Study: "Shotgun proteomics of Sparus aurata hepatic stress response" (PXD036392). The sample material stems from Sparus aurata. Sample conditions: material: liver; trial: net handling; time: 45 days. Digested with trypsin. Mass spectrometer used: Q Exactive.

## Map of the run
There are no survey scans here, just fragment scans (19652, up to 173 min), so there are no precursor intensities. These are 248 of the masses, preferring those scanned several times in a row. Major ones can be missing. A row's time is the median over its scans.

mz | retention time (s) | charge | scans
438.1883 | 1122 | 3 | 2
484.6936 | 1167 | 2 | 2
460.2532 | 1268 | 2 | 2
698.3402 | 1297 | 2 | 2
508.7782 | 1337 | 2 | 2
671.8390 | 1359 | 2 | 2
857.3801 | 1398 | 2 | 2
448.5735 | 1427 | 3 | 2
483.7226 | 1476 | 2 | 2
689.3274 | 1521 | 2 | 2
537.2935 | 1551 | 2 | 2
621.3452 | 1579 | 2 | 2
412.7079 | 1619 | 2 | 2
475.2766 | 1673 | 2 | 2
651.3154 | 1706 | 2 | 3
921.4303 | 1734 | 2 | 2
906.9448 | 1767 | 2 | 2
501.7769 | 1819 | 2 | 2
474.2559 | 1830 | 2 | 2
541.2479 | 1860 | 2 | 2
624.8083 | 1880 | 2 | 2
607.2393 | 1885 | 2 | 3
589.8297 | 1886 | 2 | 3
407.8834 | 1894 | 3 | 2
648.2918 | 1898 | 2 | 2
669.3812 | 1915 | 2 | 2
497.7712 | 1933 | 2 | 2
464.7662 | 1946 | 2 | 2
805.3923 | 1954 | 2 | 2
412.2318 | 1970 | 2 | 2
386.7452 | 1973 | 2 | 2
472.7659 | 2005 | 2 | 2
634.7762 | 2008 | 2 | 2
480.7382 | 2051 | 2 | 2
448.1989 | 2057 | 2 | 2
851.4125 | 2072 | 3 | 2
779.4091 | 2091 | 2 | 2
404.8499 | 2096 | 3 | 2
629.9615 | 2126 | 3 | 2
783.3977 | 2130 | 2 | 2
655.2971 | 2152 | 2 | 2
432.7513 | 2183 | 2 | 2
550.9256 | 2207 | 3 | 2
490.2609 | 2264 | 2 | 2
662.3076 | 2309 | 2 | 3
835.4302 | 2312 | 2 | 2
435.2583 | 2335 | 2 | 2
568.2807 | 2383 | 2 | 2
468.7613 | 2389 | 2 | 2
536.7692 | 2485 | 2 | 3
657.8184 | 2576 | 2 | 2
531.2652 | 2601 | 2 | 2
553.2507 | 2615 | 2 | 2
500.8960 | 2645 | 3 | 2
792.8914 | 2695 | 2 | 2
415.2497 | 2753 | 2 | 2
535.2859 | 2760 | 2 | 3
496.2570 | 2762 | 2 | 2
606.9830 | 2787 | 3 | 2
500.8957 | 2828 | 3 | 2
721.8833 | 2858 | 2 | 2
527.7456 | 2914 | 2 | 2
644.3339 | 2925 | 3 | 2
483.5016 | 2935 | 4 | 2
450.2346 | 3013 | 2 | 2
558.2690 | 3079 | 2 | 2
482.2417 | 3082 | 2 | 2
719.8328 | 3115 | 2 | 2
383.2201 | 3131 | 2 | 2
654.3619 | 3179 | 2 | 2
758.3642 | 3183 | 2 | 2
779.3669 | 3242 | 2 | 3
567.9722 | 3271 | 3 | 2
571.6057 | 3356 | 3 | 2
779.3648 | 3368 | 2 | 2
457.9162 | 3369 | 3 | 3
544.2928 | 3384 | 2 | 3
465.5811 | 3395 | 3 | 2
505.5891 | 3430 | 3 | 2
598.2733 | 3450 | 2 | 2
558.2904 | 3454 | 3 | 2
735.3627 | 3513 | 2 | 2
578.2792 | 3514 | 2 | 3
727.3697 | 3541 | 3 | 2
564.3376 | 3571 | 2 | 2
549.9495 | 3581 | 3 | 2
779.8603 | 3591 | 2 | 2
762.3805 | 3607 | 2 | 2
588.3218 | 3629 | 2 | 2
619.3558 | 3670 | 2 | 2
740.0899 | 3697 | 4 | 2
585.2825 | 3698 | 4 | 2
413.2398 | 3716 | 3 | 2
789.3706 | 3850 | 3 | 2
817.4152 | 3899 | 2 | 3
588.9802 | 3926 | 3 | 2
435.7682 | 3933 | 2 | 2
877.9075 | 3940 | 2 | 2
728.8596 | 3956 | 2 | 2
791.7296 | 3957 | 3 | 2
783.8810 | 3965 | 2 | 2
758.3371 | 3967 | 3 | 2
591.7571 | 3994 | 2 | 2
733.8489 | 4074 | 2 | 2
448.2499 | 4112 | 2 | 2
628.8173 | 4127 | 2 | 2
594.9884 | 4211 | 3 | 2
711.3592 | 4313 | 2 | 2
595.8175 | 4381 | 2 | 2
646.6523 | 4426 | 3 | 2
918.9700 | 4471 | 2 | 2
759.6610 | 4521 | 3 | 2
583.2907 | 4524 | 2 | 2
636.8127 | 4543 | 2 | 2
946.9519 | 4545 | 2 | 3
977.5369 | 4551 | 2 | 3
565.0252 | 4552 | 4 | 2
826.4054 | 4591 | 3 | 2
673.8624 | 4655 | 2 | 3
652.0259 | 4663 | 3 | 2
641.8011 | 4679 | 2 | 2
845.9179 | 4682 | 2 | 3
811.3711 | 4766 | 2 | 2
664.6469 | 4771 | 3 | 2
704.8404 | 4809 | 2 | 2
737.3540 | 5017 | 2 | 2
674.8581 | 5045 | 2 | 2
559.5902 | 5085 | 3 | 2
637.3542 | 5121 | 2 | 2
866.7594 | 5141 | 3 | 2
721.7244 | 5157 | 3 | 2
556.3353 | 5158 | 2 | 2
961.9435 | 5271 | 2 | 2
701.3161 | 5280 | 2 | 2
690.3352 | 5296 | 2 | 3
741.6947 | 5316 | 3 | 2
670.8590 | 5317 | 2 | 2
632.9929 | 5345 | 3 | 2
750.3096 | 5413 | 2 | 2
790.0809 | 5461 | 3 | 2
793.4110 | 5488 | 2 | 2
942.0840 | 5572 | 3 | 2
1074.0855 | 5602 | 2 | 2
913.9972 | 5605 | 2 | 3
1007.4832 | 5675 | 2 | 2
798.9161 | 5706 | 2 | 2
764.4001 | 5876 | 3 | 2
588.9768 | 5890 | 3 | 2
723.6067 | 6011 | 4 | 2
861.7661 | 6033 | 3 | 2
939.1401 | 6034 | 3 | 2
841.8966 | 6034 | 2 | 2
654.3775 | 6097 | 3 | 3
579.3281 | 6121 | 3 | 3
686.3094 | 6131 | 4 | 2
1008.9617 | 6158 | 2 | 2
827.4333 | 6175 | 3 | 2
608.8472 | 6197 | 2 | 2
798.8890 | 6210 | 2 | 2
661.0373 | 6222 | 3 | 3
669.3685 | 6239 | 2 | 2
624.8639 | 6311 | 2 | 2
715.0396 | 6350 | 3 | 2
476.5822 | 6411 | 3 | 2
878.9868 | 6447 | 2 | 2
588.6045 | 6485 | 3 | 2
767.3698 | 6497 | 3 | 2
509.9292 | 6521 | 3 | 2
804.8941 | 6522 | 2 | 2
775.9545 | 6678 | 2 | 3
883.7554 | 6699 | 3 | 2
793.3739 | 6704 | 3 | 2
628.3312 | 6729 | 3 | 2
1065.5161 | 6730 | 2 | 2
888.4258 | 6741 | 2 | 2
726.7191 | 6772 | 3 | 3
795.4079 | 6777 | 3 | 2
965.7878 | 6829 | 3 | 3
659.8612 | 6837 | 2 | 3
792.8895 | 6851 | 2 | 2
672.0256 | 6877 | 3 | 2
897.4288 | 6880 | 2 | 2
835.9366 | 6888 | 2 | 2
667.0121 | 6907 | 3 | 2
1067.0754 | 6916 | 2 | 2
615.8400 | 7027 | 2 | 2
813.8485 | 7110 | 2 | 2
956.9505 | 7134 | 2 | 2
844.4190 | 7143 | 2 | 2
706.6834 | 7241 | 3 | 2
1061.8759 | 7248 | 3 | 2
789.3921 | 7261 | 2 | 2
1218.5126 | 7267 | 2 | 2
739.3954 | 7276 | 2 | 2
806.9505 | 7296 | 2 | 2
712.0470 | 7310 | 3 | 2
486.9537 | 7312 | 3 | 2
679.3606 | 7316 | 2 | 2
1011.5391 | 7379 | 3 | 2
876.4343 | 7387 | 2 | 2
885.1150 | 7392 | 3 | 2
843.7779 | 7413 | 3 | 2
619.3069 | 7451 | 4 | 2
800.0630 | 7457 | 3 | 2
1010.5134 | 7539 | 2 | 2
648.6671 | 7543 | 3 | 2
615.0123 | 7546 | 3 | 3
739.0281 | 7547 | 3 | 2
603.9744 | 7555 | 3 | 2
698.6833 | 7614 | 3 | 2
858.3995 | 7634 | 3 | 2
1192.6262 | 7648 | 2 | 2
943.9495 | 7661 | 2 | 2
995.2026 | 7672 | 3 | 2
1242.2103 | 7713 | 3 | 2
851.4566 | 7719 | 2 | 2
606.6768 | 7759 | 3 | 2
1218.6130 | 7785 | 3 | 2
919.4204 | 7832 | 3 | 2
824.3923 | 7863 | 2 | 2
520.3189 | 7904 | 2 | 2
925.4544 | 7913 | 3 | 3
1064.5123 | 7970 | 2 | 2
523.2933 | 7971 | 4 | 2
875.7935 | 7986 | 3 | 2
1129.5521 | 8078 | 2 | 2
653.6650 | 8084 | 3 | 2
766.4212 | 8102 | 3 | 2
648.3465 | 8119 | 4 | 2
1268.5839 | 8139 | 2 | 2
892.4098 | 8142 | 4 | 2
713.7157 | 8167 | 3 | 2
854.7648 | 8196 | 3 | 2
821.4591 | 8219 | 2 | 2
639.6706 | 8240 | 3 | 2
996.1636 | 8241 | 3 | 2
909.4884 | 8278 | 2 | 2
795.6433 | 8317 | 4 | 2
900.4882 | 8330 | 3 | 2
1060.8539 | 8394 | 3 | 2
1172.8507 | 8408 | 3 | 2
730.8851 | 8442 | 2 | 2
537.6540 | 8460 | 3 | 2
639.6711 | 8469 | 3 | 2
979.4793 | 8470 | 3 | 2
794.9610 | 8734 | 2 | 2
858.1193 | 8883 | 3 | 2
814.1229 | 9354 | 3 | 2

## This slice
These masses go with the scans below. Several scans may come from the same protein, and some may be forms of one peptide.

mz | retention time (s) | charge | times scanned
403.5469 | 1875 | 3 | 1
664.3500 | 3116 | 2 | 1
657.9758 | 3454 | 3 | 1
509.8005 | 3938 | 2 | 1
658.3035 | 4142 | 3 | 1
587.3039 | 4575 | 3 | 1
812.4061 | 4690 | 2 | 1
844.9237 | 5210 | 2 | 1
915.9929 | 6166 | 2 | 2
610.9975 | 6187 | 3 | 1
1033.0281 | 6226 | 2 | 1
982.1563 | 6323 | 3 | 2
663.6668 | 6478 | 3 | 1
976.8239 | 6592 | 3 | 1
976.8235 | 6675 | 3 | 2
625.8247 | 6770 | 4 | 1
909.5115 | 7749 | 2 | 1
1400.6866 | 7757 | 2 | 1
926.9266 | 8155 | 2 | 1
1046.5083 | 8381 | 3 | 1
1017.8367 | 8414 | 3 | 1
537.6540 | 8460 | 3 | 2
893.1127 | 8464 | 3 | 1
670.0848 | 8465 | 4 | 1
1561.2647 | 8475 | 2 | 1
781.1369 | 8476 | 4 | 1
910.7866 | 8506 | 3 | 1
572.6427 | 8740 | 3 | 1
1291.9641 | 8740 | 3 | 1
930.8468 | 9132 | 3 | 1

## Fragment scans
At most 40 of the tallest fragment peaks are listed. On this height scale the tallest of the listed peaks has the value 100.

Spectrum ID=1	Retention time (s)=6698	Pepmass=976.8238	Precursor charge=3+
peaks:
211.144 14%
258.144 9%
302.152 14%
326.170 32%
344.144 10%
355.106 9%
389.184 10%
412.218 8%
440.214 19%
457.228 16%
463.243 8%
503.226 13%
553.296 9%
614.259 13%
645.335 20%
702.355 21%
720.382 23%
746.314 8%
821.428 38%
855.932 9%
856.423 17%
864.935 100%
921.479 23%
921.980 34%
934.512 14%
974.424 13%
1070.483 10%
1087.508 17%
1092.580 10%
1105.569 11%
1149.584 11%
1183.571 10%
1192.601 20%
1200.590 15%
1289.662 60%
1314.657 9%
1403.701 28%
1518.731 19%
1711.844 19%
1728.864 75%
Call: MGLSNQDEVLLPLDNPSGNITGTVC[Carbamidomethyl]RK
Certainty: near certain
From: Uricase (uox, A0A671YRD6)
Ion assignments:
internal LP: 211.144
internal GLS: 258.144
b3: 302.152
internal PLD: 326.170
internal DEV: 344.144
b4: 389.184
internal PLDN: 440.214
internal DEVL: 457.228
y3: 463.243
b5: 503.226
y10++: 553.296
b6-NH3: 614.259
y12++: 645.335
y13++: 702.355
y6: 720.382
b7: 746.314
y7: 821.428
y16-H2O++: 855.932
y16-NH3++: 856.423
y16++: 864.935
y17++: 921.479
y17++ M+1: 921.980
y8: 934.512
b9: 974.424
b10-NH3: 1070.483
b10: 1087.508
y10: 1105.569
y21++: 1149.584
b11-NH3: 1183.571
y11: 1192.601
b11: 1200.590
y12: 1289.662
y13: 1403.701
y14: 1518.731
y16-NH3: 1711.844
y16: 1728.864

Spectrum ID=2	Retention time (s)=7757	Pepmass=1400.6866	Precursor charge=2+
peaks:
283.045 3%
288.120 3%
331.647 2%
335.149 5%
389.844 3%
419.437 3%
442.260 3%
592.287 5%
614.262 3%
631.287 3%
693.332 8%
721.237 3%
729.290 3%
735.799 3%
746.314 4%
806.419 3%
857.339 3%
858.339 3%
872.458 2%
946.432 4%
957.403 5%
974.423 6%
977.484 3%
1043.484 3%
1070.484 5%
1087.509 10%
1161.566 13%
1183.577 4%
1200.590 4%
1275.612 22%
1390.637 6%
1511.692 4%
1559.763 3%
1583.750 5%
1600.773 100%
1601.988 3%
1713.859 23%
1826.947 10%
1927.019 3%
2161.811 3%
Compared with scan 1, the neutral mass is about 128.09 Da lighter. Shared peaks include that scan's b7, b9, b10 and b11. Moved by the same mass: scan 1's y3 to 335.149 (y2 here), y6 to 592.287 (y5 here), y7 to 693.332 (y6 here), y8 to 806.419 (y7 here), y10 to 977.484 (y9 here).
Call: MGLSNQDEVLLPLDNPSGNITGTVC[Carbamidomethyl]R
Certainty: near certain
From: Uricase (uox, A0A671YRD6)
Ion assignments:
y2: 335.149
y5: 592.287
b6-NH3: 614.262
b6: 631.287
y6: 693.332
b7-NH3: 729.290
b7: 746.314
y7: 806.419
b8-H2O: 857.339
b8-H2O M+1: 858.339
a9: 946.432
b9-NH3: 957.403
b9: 974.423
y9: 977.484
b10-NH3: 1070.484
b10: 1087.509
y11: 1161.566
b11-NH3: 1183.577
b11: 1200.590
y12: 1275.612
y13: 1390.637
y15-NH3: 1583.750
y15: 1600.773
y16: 1713.859
y17: 1826.947

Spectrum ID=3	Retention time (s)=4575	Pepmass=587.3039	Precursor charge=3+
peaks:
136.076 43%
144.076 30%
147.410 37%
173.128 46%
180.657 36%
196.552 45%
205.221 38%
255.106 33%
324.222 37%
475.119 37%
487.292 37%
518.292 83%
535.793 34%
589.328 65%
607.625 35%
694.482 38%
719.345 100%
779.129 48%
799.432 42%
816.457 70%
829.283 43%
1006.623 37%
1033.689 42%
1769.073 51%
Call: ELGLEKEDKEAIEEK
Certainty: toss-up
From: endopeptidase La (LONP1, A0A671UXJ5), if the peptide is right
Ion assignments:
y4: 518.292
y5: 589.328
b7: 799.432

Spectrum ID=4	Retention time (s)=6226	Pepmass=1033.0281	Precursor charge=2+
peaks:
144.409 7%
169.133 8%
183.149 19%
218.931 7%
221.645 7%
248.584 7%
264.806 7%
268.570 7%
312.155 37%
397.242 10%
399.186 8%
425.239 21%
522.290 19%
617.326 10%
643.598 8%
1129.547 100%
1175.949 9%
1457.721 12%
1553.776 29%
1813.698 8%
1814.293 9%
Call: DVSPLPVDIPQATDDQVQK
Certainty: toss-up
From: 2-hydroxyacyl-CoA lyase 2 (ILVBL, A0A671VCM6), if the peptide is right
Ion assignments:
internal PVD: 312.155
internal VSPL: 397.242
b4: 399.186
internal LPVD: 425.239
internal PLPVD: 522.290
y5: 617.326
y10: 1129.547
y14: 1553.776

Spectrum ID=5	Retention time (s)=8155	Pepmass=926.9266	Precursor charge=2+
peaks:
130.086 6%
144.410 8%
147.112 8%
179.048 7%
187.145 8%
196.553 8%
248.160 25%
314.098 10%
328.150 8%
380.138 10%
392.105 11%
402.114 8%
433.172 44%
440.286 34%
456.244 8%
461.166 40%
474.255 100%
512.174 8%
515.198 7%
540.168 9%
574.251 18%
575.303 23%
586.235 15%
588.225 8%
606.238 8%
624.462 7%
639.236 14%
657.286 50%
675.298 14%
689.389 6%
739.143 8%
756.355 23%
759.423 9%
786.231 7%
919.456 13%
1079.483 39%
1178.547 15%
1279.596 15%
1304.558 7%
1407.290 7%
Call: [Gln->pyro-Glu]-QSDFLTVC[Carbamidomethyl]C[Carbamidomethyl]ALTPETK
Certainty: near certain
From: Glyoxylate reductase/hydroxypyruvate reductase (grhprb, A0A671UIE2)
Ion assignments:
y1-NH3: 130.086
y1: 147.112
y2: 248.160
b3: 314.098
internal TPE: 328.150
internal C[Carbamidomethyl]C[Carbamidomethyl]A: 392.105
a4: 433.172
y4-H2O: 456.244
b4: 461.166
y4: 474.255
b5: 574.251
y5: 575.303
b6-H2O: 657.286
b6: 675.298
b7-H2O: 756.355
y7: 759.423
y8: 919.456
y9: 1079.483
y10: 1178.547
y11: 1279.596

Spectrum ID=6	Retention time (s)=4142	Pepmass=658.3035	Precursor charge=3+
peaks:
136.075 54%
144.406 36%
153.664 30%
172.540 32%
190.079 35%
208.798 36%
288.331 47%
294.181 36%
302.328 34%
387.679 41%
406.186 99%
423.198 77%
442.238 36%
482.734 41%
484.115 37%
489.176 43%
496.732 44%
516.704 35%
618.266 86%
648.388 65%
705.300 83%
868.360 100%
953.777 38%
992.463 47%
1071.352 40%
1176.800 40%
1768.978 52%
Call: N[Deamidated]GVEHVHAFIYSPDAC[Carbamidomethyl]R
Certainty: likely
From: Uricase (uox, A0A671YRD6), if the peptide is right
Ion assignments:
immonium Y: 136.075
b7++: 387.679
y3: 406.186
b8++: 423.198
b9++: 496.732
y5: 618.266
y6: 705.300
y7: 868.360
b9: 992.463

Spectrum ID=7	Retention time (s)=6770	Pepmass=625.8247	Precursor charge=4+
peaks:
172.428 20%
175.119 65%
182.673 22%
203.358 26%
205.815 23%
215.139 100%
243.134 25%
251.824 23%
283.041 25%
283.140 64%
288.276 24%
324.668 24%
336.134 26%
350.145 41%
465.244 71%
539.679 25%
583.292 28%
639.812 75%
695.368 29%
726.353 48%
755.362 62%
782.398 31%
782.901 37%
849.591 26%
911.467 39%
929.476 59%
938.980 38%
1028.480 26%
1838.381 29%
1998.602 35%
Call: ELPANVEALLATPHDPLADRSDR
Certainty: very likely
From: Major vault protein (MVP, A0A671WGR6)
Ion assignments:
y1: 175.119
a2: 215.139
b2: 243.134
internal PAN: 283.140
internal PHD: 350.145
y8++: 465.244
y11++: 639.812
y14++: 782.398
y14++ M+1: 782.901
y8-H2O: 911.467
y8: 929.476
y17++: 938.980

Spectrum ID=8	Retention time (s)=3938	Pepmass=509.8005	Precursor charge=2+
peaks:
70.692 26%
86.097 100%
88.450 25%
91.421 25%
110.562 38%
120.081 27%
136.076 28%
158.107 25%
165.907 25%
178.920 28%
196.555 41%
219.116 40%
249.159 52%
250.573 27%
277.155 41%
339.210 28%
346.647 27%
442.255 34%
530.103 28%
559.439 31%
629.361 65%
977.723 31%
Call: LYIPGGGITK
Certainty: toss-up
From: Proteasome assembly chaperone 2 (PSMG2, A0A671TPV9), if the peptide is right
Ion assignments:
immonium L/I: 86.097
immonium Y: 136.076
a2: 249.159
b2: 277.155
y7: 629.361

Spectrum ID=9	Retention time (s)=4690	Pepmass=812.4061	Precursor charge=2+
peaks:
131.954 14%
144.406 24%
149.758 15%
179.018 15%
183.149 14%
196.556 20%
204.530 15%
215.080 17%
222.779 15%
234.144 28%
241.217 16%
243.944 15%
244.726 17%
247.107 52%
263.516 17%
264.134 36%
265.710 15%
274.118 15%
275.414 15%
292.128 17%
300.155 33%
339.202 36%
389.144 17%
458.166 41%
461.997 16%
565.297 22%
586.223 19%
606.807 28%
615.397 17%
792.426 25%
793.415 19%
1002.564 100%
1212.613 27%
Call: QYNSEPIQVMSISK
Certainty: very likely
From: chymotrypsin (CHTRI, Q0GYP6)
Ion assignments:
y2: 234.144
a2: 264.134
b2-H2O: 274.118
b2: 292.128
internal PIQ: 339.202
b3-NH3: 389.144
y5: 565.297
y7: 792.426
y9: 1002.564

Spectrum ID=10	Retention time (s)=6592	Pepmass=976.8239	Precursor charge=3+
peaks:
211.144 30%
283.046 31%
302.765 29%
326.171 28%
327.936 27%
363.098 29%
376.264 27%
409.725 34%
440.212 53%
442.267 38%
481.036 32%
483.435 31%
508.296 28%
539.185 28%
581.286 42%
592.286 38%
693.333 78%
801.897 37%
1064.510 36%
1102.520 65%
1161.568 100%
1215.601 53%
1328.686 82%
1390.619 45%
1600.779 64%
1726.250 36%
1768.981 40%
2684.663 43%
Against scan 2, this peptide measures about 128.09 Da heavier. Recurring here: that scan's y5, y6, y11 and y15. Shifted by that mass: scan 2's b9 to 1102.520 (b10 here), b10 to 1215.601 (b11 here), b11 to 1328.686 (b12 here).
Call: KMGLSNQDEVLLPLDNPSGNITGTVC[Carbamidomethyl]R
Certainty: very likely
From: Uricase (uox, A0A671YRD6)
Ion assignments:
internal LP: 211.144
internal PLD: 326.171
internal PLDN: 440.212
y11++: 581.286
y5: 592.286
y6: 693.333
y10: 1064.510
b10: 1102.520
y11: 1161.568
b11: 1215.601
b12: 1328.686
y15: 1600.779

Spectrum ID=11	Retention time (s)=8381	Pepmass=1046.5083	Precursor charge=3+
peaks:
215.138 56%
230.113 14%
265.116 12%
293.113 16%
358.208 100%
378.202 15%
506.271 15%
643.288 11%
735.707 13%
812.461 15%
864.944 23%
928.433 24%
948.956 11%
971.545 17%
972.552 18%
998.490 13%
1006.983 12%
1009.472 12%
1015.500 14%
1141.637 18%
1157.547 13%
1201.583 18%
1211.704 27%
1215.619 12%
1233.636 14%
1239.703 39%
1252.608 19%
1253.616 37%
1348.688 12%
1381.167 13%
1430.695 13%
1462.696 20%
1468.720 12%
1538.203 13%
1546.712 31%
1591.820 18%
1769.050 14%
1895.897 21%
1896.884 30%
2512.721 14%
Call: TLYETQC[Carbamidomethyl]LVLDRVPEVDEIEM[Oxidation]VMPNK
Certainty: toss-up
Other contenders: TLYETQC[Carbamidomethyl]LVLDRVPEVDEIEMVM[Oxidation]PNK [long shot]
From: Uricase (uox, A0A671YRD6)
Ion assignments (best match):
b2: 215.138
y3: 358.208
b3: 378.202
y17-NH3++: 1006.983
b8: 1009.472
y17++: 1015.500
y10-CH4SO: 1157.547
y20++: 1201.583
y13: 1546.712
b13: 1591.820
Looks chimeric with: ARLTEQILNTVPGITC[Carbamidomethyl]NPVQGAMYSFPR [z=3] - y4 506.271, b7 812.461, y8 928.433, b11 1239.703, y11 1252.608

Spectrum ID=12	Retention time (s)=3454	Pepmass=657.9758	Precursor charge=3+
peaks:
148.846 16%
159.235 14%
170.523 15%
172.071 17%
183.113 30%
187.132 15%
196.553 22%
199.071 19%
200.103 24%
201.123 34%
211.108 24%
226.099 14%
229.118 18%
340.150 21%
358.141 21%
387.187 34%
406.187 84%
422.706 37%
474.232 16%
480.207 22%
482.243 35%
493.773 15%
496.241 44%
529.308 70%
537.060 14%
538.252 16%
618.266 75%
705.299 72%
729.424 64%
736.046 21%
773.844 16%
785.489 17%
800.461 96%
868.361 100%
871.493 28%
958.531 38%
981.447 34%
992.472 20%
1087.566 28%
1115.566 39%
Call: NGVEHVHAFIYSPDAC[Carbamidomethyl]R
Certainty: near certain
From: Uricase (uox, A0A671YRD6)
Ion assignments:
b2: 172.071
b7++: 387.187
y3: 406.187
b8++: 422.706
b9++: 496.241
y5: 618.266
y6: 705.299
y7: 868.361
y8: 981.447

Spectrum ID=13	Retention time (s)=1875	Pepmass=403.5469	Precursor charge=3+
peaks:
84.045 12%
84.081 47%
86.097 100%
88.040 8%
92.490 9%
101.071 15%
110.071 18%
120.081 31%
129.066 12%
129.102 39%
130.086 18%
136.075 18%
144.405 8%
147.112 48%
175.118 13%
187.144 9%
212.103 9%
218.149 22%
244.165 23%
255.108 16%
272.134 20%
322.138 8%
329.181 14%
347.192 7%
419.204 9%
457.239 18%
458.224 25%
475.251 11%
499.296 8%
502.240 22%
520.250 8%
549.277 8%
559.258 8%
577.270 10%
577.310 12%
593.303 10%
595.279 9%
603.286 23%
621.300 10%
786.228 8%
Call: DRFTTLQEAK
Certainty: near certain
From: Uricase (uox, A0A671YRD6)
Ion assignments:
immonium E-H2O: 84.045
immonium K-NH3: 84.081
immonium L/I: 86.097
a1: 88.040
immonium Q: 101.071
immonium F: 120.081
y1-H2O: 129.102
y1-NH3: 130.086
y1: 147.112
y2: 218.149
b2-NH3: 255.108
b2: 272.134
y3-H2O: 329.181
y3: 347.192
b3: 419.204
y4-H2O: 457.239
y4-NH3: 458.224
y4: 475.251
b4-H2O: 502.240
b4: 520.250
a5: 593.303
b5-H2O: 603.286
b5: 621.300

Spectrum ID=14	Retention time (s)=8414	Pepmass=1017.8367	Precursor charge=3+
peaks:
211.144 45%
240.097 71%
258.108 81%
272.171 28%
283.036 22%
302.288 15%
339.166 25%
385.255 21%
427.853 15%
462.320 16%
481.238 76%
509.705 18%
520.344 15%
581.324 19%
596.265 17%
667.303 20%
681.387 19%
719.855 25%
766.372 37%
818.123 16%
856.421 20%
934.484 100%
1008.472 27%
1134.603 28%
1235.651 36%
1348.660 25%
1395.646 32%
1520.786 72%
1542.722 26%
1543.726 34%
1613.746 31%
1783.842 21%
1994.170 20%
Call: EQVPILGSNVAC[Carbamidomethyl]GLAFTDYHIVADGYGGK
Certainty: very likely
From: 2-hydroxyacyl-CoA lyase 2 (ILVBL, A0A671VCM6)
Ion assignments:
internal PI: 211.144
b2-H2O: 240.097
b2: 258.108
b3-H2O: 339.166
y5: 481.238
y6: 596.265
y7: 667.303
y8: 766.372
y13: 1395.646
y14: 1542.722
y14 M+1: 1543.726
y15: 1613.746
y17: 1783.842

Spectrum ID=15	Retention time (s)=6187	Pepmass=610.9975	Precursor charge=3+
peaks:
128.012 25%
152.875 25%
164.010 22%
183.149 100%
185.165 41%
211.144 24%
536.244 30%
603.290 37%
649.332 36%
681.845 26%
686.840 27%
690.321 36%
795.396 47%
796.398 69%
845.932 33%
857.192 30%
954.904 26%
Call: YLQQTALPLLSPAQC[Carbamidomethyl]K
Certainty: toss-up
From: chymotrypsin (CHTRI, Q0GYP6), if the peptide is right
Ion assignments:
y5: 603.290
y6: 690.321

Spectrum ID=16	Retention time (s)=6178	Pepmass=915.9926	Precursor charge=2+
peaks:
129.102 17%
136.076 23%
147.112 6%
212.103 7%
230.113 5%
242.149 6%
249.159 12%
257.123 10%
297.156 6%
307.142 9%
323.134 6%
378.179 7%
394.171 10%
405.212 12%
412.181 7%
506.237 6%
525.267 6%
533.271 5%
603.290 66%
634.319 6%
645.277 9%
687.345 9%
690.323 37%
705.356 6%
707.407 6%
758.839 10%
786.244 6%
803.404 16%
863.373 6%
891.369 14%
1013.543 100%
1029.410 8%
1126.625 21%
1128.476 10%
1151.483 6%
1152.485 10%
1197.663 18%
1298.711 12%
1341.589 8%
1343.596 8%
Call: YLQQTALPLLSPAQC[Carbamidomethyl]K
Certainty: near certain
From: chymotrypsin (CHTRI, Q0GYP6)
Ion assignments:
y1-H2O: 129.102
immonium Y: 136.076
y1: 147.112
internal QT-H2O: 212.103
internal QT: 230.113
internal LQ: 242.149
a2: 249.159
internal QQ: 257.123
internal PAQ: 297.156
y2: 307.142
b3: 405.212
y4: 506.237
b4: 533.271
y5: 603.290
b5: 634.319
b6-H2O: 687.345
y6: 690.323
b6: 705.356
y7: 803.404
y9: 1013.543
y10: 1126.625
y11: 1197.663
y12: 1298.711
Looks chimeric with: KC[Carbamidomethyl]DEMGGIPYHINVVNYMNEC[Carbamidomethyl]AK [z=3] - y3 378.179, b8 891.369, y8 1029.410, y9 1128.476, b10 1151.483, y11 1341.589

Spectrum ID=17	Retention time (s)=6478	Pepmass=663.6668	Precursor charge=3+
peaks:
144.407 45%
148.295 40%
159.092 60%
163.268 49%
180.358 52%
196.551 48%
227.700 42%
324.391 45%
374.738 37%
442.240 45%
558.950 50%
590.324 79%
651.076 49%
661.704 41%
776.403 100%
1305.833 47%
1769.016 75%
Call: TPVISVVGNDAC[Carbamidomethyl]WSQISR
Certainty: toss-up
From: 2-hydroxyacyl-CoA lyase 2 (ILVBL, A0A671VCM6), if the peptide is right
Ion assignments:
immonium W: 159.092
y5: 590.324
y6: 776.403

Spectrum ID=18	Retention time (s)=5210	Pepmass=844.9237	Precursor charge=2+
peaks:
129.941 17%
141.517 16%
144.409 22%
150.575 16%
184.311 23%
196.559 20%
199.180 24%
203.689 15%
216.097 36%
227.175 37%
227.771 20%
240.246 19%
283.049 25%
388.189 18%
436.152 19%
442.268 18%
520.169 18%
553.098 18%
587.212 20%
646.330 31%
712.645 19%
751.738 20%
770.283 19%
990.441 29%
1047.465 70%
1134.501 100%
Call: LLSQLSGPSC[Carbamidomethyl]PTSWR
Certainty: very likely
From: Transferrin receptor 2 (TFR2, A0A671TXJ3)
Ion assignments:
a2: 199.180
internal SQ: 216.097
b2: 227.175
b4: 442.268
y5: 646.330
y8: 990.441
y9: 1047.465
y10: 1134.501

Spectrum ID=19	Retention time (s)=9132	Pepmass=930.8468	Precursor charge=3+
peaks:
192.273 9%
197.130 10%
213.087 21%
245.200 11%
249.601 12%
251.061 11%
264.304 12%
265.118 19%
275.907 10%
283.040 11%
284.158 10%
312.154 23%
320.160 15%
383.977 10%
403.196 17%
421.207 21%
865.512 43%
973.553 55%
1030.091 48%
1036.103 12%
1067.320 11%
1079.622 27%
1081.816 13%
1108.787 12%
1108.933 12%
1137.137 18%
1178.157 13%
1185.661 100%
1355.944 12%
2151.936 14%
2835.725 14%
Call: VGYTPDVLTDSVAELTVALLLTTSRR
Certainty: very likely
From: Glyoxylate reductase/hydroxypyruvate reductase (grhprb, A0A671UIE2)
Ion assignments:
internal PD: 213.087
internal YT: 265.118
internal PDV: 312.154
b3: 320.160
b4-H2O: 403.196
b4: 421.207
y16++: 865.512
y18++: 973.553
y19++: 1030.091
y20++: 1079.622
y21++: 1137.137
y22++: 1185.661

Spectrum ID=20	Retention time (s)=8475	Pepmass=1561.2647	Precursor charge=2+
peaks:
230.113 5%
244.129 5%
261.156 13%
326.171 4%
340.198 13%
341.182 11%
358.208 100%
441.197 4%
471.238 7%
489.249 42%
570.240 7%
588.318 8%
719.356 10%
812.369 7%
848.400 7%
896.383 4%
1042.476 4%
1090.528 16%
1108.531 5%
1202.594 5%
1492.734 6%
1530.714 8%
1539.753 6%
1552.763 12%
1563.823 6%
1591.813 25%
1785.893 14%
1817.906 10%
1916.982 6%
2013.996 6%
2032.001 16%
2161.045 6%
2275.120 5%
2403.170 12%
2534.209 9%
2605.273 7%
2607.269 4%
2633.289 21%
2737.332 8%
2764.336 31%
Call: TLYETQC[Carbamidomethyl]LVLDRVPEVDEIEMVMPNK
Certainty: near certain
From: Uricase (uox, A0A671YRD6)
Ion assignments:
internal TQ: 230.113
y2-NH3: 244.129
y2: 261.156
internal VPE: 326.171
y3-H2O: 340.198
y3-NH3: 341.182
y3: 358.208
internal PEVD: 441.197
y4-H2O: 471.238
y4: 489.249
internal PEVDE: 570.240
y5: 588.318
y6: 719.356
y7: 848.400
b7: 896.383
y9: 1090.528
b9: 1108.531
b12: 1492.734
y13: 1530.714
p-NH3++: 1552.763
a13: 1563.823
b13: 1591.813
y15: 1785.893
b15: 1817.906
b16: 1916.982
y17: 2013.996
b17: 2032.001
b18: 2161.045
b20: 2403.170
b21: 2534.209
a22: 2605.273
b22: 2633.289
b23: 2764.336

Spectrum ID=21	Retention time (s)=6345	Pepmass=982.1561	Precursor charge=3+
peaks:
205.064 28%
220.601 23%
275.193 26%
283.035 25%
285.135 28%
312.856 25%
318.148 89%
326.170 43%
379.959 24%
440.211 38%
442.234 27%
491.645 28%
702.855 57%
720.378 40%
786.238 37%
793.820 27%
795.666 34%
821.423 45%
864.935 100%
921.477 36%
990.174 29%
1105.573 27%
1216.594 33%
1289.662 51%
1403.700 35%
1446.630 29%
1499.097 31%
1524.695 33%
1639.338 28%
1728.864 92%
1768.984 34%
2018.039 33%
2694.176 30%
Compared with scan 1, the neutral mass is about 16.00 Da heavier. Recurring here: that scan's y6, y7, y10, y12, y13, y16, y16++ and y17++. Moved by the same mass: scan 1's b3 to 318.148, b11 to 1216.594.
Call: M[Oxidation]GLSNQDEVLLPLDNPSGNITGTVC[Carbamidomethyl]RK
Certainty: very likely
From: Uricase (uox, A0A671YRD6)
Ion assignments:
b2: 205.064
b3: 318.148
internal PLD: 326.170
internal PLDN: 440.211
y6: 720.378
y7: 821.423
y16++: 864.935
y17++: 921.477
y10: 1105.573
b11: 1216.594
y12: 1289.662
y13: 1403.700
y16: 1728.864

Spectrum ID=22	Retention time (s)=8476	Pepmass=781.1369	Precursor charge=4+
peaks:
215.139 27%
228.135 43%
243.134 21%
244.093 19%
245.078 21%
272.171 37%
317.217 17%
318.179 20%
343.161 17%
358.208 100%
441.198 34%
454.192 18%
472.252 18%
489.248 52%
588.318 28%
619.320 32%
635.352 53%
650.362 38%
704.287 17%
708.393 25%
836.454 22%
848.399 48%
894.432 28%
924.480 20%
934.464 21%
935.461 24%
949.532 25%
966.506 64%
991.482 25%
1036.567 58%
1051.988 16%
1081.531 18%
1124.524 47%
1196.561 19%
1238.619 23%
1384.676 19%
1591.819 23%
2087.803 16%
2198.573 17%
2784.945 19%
Same neutral mass as scan 20, at another charge and at about the same time. Recurring here: scan 20's b13, y3, y4, y5 and y7.
Call: TLYETQC[Carbamidomethyl]LVLDRVPEVDEIEMVMPNK
Certainty: toss-up
From: Uricase (uox, A0A671YRD6), if the peptide is right
Ion assignments:
b2: 215.139
y3: 358.208
internal PEVD: 441.198
y4: 489.248
y5: 588.318
y7: 848.399
b13: 1591.819
Looks chimeric with: SVNEALNNLFITEEDYQALR [z=3] - y5 650.362, y7 894.432, y9 1124.524, y11 1384.676

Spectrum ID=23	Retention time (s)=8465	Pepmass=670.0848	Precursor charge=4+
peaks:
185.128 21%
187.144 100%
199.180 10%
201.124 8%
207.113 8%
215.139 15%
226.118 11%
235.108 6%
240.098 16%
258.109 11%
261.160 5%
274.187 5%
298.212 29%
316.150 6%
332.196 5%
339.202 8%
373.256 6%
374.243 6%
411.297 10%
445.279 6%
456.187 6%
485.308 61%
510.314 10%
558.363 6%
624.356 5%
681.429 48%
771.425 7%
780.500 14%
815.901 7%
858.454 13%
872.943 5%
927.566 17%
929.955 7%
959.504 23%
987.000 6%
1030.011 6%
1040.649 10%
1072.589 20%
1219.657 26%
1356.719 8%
Call: TIEQFSLDIC[Carbamidomethyl]NHFLTSFNHVVR
Certainty: near certain
From: Uricase (uox, A0A671YRD6)
Ion assignments:
a2: 187.144
internal SL: 201.124
internal FS-CO: 207.113
b2: 215.139
internal FS: 235.108
internal EQ-H2O: 240.098
internal EQ: 258.109
internal FL: 261.160
y2: 274.187
internal SLD: 316.150
y3: 373.256
y4: 510.314
y5: 624.356
y6: 771.425
y13++: 815.901
y7: 858.454
y15++: 929.955
y8: 959.504
y17++: 1030.011
y9: 1072.589
y10: 1219.657
y11: 1356.719

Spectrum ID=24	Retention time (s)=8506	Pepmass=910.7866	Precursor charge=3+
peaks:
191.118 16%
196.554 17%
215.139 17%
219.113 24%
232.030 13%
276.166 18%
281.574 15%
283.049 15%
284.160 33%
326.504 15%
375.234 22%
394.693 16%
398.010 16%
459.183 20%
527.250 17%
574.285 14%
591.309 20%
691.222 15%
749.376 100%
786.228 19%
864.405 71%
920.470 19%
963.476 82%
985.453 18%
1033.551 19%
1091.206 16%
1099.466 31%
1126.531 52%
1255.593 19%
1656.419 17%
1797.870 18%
Call: TLSLNEVYLIDSGAQYVDGTTDVTR
Certainty: very likely
From: Xaa-Pro aminopeptidase 1 (XPNPEP1, A0A671WIK1)
Ion assignments:
b2: 215.139
y2: 276.166
b3-H2O: 284.160
y3: 375.234
y5-NH3: 574.285
y5: 591.309
y7: 749.376
y8: 864.405
b8: 920.470
y9: 963.476
b9: 1033.551
y10: 1126.531

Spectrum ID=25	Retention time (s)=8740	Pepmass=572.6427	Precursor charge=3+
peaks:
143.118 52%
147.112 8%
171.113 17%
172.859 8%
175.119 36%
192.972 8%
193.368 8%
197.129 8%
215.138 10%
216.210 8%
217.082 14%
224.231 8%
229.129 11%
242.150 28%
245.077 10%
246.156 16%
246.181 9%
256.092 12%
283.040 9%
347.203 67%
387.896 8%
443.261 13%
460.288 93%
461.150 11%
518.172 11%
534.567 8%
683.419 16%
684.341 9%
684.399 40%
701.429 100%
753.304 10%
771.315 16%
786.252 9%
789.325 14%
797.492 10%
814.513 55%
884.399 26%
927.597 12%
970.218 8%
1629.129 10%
Call: GLGTDEDTILQLLTAR
Certainty: near certain
From: Annexin (ANXA5, A0A671YXJ0)
Ion assignments:
a2: 143.118
b2: 171.113
y1: 175.119
internal TI-H2O: 197.129
internal TI: 215.138
internal TD: 217.082
y2-NH3: 229.129
internal LQ: 242.150
internal DE: 245.077
y2: 246.156
y3: 347.203
y4-NH3: 443.261
y4: 460.288
internal TDED: 461.150
y6-H2O: 683.419
y6-NH3: 684.399
y6: 701.429
b8-H2O: 771.315
b8: 789.325
y7-NH3: 797.492
y7: 814.513
b9-H2O: 884.399
y8: 927.597

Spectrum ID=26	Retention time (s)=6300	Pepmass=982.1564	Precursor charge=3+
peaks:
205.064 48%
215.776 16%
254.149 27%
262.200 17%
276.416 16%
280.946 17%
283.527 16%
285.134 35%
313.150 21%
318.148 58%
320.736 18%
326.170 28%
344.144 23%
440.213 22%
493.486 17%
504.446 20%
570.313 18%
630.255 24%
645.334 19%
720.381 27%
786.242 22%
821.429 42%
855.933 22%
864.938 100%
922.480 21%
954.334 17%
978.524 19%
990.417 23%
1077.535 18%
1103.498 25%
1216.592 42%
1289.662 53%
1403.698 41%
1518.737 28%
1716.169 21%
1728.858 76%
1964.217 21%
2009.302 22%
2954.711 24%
Same precursor as scan 21. Shared peaks include that scan's b3, b11, y6, y7, y12, y13, y16 and y16++.
Call: M[Oxidation]GLSNQDEVLLPLDNPSGNITGTVC[Carbamidomethyl]RK
Certainty: very likely
From: Uricase (uox, A0A671YRD6)
Ion assignments:
b2: 205.064
b3-CH4SO: 254.149
b3: 318.148
internal PLD: 326.170
internal DEV: 344.144
internal PLDN: 440.213
b6-NH3: 630.255
y12++: 645.334
y6: 720.381
y7: 821.429
y16-H2O++: 855.933
y16++: 864.938
b9: 990.417
b10: 1103.498
b11: 1216.592
y12: 1289.662
y13: 1403.698
y14: 1518.737
y16: 1728.858

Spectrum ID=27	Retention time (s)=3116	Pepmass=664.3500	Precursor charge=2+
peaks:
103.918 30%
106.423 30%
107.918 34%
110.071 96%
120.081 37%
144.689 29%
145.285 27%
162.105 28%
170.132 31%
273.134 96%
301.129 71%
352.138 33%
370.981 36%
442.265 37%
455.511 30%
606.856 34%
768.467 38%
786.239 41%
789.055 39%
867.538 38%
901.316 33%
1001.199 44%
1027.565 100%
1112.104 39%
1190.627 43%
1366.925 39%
Call: HYC[Carbamidomethyl]VVLNPVAR
Certainty: very likely
From: Major vault protein (MVP, A0A671WGR6)
Ion assignments:
immonium H: 110.071
a2: 273.134
b2: 301.129
y7: 768.467
y8: 867.538
y9: 1027.565
y10: 1190.627

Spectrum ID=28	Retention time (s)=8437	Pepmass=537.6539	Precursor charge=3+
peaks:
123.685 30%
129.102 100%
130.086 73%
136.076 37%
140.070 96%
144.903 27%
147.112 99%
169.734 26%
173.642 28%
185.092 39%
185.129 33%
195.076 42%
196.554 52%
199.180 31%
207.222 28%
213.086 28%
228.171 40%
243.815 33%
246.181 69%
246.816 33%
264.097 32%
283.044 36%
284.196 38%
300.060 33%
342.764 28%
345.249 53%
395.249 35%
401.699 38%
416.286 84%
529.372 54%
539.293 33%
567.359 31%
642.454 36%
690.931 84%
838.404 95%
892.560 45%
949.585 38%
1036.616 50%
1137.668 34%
Call: ETSGPLRDLLLAVVK
Certainty: near certain
From: Annexin (ANXA5, A0A671YXJ0)
Ion assignments:
y1-H2O: 129.102
y1-NH3: 130.086
y1: 147.112
b2-H2O: 213.086
y2-H2O: 228.171
y2: 246.181
internal LAV: 284.196
y3: 345.249
y4: 416.286
y5: 529.372
y6: 642.454
y13++: 690.931
b8-H2O: 838.404

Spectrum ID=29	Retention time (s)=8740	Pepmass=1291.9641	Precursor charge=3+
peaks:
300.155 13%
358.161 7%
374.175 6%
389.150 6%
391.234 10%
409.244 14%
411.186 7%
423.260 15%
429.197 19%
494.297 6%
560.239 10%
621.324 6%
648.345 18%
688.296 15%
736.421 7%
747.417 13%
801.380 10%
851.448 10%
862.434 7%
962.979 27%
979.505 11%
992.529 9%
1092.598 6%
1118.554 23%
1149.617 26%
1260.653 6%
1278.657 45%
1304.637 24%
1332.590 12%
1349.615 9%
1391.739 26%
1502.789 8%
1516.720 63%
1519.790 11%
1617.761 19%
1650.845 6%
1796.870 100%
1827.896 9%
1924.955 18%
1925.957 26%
Call: SNGLGPVMSGNTAYP[Oxidation]VINC[Carbamidomethyl]PPLTPDWGAQDVWSSLR with an M+1 precursor
Certainty: likely
Other contenders: SNGLGPVM[Oxidation]SGNTAYPVINC[Carbamidomethyl]PPLTPDWGAQDVWSSLR with an M+1 precursor [long shot]
From: PurE domain-containing protein (PAICS, A0A671TYT7)
Ion assignments (best match):
internal PPLT: 409.244
internal PPLTPD: 621.324
y5: 648.345
y6: 747.417
y7: 862.434
y17++: 962.979
y10: 1118.554
y11: 1304.637
b14-NH3: 1332.590
b14: 1349.615
y13: 1516.720
y14: 1617.761
y16: 1827.896
y17: 1924.955
y17 M+1: 1925.957

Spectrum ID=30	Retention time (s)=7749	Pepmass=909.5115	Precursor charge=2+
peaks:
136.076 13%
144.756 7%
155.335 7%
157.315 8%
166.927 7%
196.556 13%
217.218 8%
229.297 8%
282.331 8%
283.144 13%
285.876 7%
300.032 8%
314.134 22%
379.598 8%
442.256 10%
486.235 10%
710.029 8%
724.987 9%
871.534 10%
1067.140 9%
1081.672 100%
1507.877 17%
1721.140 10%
Call: YFPDTIPLIGVDALKR
Certainty: toss-up
From: Kynurenine 3-monooxygenase (KMO, A0A671TRG2), if the peptide is right
Ion assignments:
immonium Y: 136.076
a2: 283.144
internal PDT: 314.134
y8: 871.534
y10: 1081.672
y14: 1507.877

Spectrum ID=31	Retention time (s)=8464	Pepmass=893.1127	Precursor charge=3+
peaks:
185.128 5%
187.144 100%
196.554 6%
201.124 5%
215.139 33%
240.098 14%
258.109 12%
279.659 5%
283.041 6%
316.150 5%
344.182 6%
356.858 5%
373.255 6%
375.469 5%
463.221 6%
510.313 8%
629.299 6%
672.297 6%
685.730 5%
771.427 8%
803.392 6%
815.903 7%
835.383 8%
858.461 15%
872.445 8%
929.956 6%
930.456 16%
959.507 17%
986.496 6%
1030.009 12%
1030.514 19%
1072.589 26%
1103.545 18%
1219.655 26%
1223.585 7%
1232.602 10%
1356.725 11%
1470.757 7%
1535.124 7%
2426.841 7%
Same neutral mass as scan 23, in a different charge state and at about the same time. The peaks in common include that scan's y7, y8, y9, y10, y11, y13++, y15++ and y17++.
Call: TIEQFSLDIC[Carbamidomethyl]NHFLTSFNHVVR
Certainty: near certain
From: Uricase (uox, A0A671YRD6)
Ion assignments:
a2: 187.144
internal SL: 201.124
b2: 215.139
internal EQ-H2O: 240.098
internal EQ: 258.109
internal SLD: 316.150
b3: 344.182
y3: 373.255
internal FSLD: 463.221
y4: 510.313
y6: 771.427
y13++: 815.903
y7: 858.461
y14++: 872.445
y15++: 929.956
y8: 959.507
y16++: 986.496
y17++: 1030.009
b9-NH3: 1030.514
y9: 1072.589
y18++: 1103.545
y10: 1219.655
y20-NH3++: 1223.585
y11: 1356.725
y12: 1470.757

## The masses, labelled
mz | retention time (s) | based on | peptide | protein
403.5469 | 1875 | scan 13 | DRFTTLQEAK | uox
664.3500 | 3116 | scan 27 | HYC[Carbamidomethyl]VVLNPVAR | MVP
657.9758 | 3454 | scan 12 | NGVEHVHAFIYSPDAC[Carbamidomethyl]R | uox
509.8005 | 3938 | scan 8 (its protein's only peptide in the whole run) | LYIPGGGITK (uncertain) | PSMG2, if the peptide is right (rests on one peptide)
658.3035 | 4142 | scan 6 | N[Deamidated]GVEHVHAFIYSPDAC[Carbamidomethyl]R (uncertain) | uox, if the peptide is right
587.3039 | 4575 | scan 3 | ELGLEKEDKEAIEEK (uncertain) | LONP1, if the peptide is right
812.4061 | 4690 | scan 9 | QYNSEPIQVMSISK | CHTRI
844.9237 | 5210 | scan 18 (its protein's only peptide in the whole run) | LLSQLSGPSC[Carbamidomethyl]PTSWR | TFR2 (rests on one peptide)
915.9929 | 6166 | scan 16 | YLQQTALPLLSPAQC[Carbamidomethyl]K | CHTRI
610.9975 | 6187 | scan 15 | YLQQTALPLLSPAQC[Carbamidomethyl]K (uncertain) | CHTRI, if the peptide is right
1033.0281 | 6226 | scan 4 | DVSPLPVDIPQATDDQVQK (uncertain) | ILVBL, if the peptide is right
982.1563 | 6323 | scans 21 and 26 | M[Oxidation]GLSNQDEVLLPLDNPSGNITGTVC[Carbamidomethyl]RK | uox
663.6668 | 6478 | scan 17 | TPVISVVGNDAC[Carbamidomethyl]WSQISR (uncertain) | ILVBL, if the peptide is right
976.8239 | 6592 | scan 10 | KMGLSNQDEVLLPLDNPSGNITGTVC[Carbamidomethyl]R | uox
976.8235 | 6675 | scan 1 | MGLSNQDEVLLPLDNPSGNITGTVC[Carbamidomethyl]RK | uox
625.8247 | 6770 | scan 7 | ELPANVEALLATPHDPLADRSDR | MVP
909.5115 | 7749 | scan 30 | YFPDTIPLIGVDALKR (uncertain) | KMO, if the peptide is right
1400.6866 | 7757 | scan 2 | MGLSNQDEVLLPLDNPSGNITGTVC[Carbamidomethyl]R | uox
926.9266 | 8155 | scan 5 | [Gln->pyro-Glu]-QSDFLTVC[Carbamidomethyl]C[Carbamidomethyl]ALTPETK | grhprb
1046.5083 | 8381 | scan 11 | TLYETQC[Carbamidomethyl]LVLDRVPEVDEIEM[Oxidation]VMPNK (site uncertain) | uox
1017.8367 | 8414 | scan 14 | EQVPILGSNVAC[Carbamidomethyl]GLAFTDYHIVADGYGGK | ILVBL
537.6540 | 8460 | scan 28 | ETSGPLRDLLLAVVK | ANXA5
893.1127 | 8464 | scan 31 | TIEQFSLDIC[Carbamidomethyl]NHFLTSFNHVVR | uox
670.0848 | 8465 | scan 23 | TIEQFSLDIC[Carbamidomethyl]NHFLTSFNHVVR | uox
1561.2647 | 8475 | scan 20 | TLYETQC[Carbamidomethyl]LVLDRVPEVDEIEMVMPNK | uox
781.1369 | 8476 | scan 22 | TLYETQC[Carbamidomethyl]LVLDRVPEVDEIEMVMPNK (uncertain) | uox, if the peptide is right
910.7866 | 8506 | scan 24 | TLSLNEVYLIDSGAQYVDGTTDVTR | XPNPEP1
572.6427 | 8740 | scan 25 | GLGTDEDTILQLLTAR | ANXA5
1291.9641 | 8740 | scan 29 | SNGLGPVMSGNTAYP[Oxidation]VINC[Carbamidomethyl]PPLTPDWGAQDVWSSLR with an M+1 precursor (site uncertain) | PAICS
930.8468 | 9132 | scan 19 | VGYTPDVLTDSVAELTVALLLTTSRR | grhprb

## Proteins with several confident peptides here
- Scans 1, 2, 10, 11, 12, 13, 20, 21, 23, 26 and 31: 7 peptides of Uricase (uox, A0A671YRD6). These scans cover residues 81-102, 118-134, 171-180, 233-258 and 267-294 of its 299 residues. Scans 6 and 22 may belong here too.
- Scans 5 and 19: 2 peptides of Glyoxylate reductase/hydroxypyruvate reductase (grhprb, A0A671UIE2). These scans cover residues 138-163 and 246-261 of its 366 residues.
- Scans 7 and 27: 2 peptides of Major vault protein (MVP, A0A671WGR6). These scans cover residues 70-80 and 452-474 of its 882 residues.
- Scans 9 and 16: 2 peptides of chymotrypsin (CHTRI, Q0GYP6). These scans cover residues 91-104 and 169-184 of its 261 residues. Scan 15 may belong here too.
- Scans 25 and 28: 2 peptides of Annexin (ANXA5, A0A671YXJ0). These scans cover residues 28-43 and 224-238 of its 317 residues.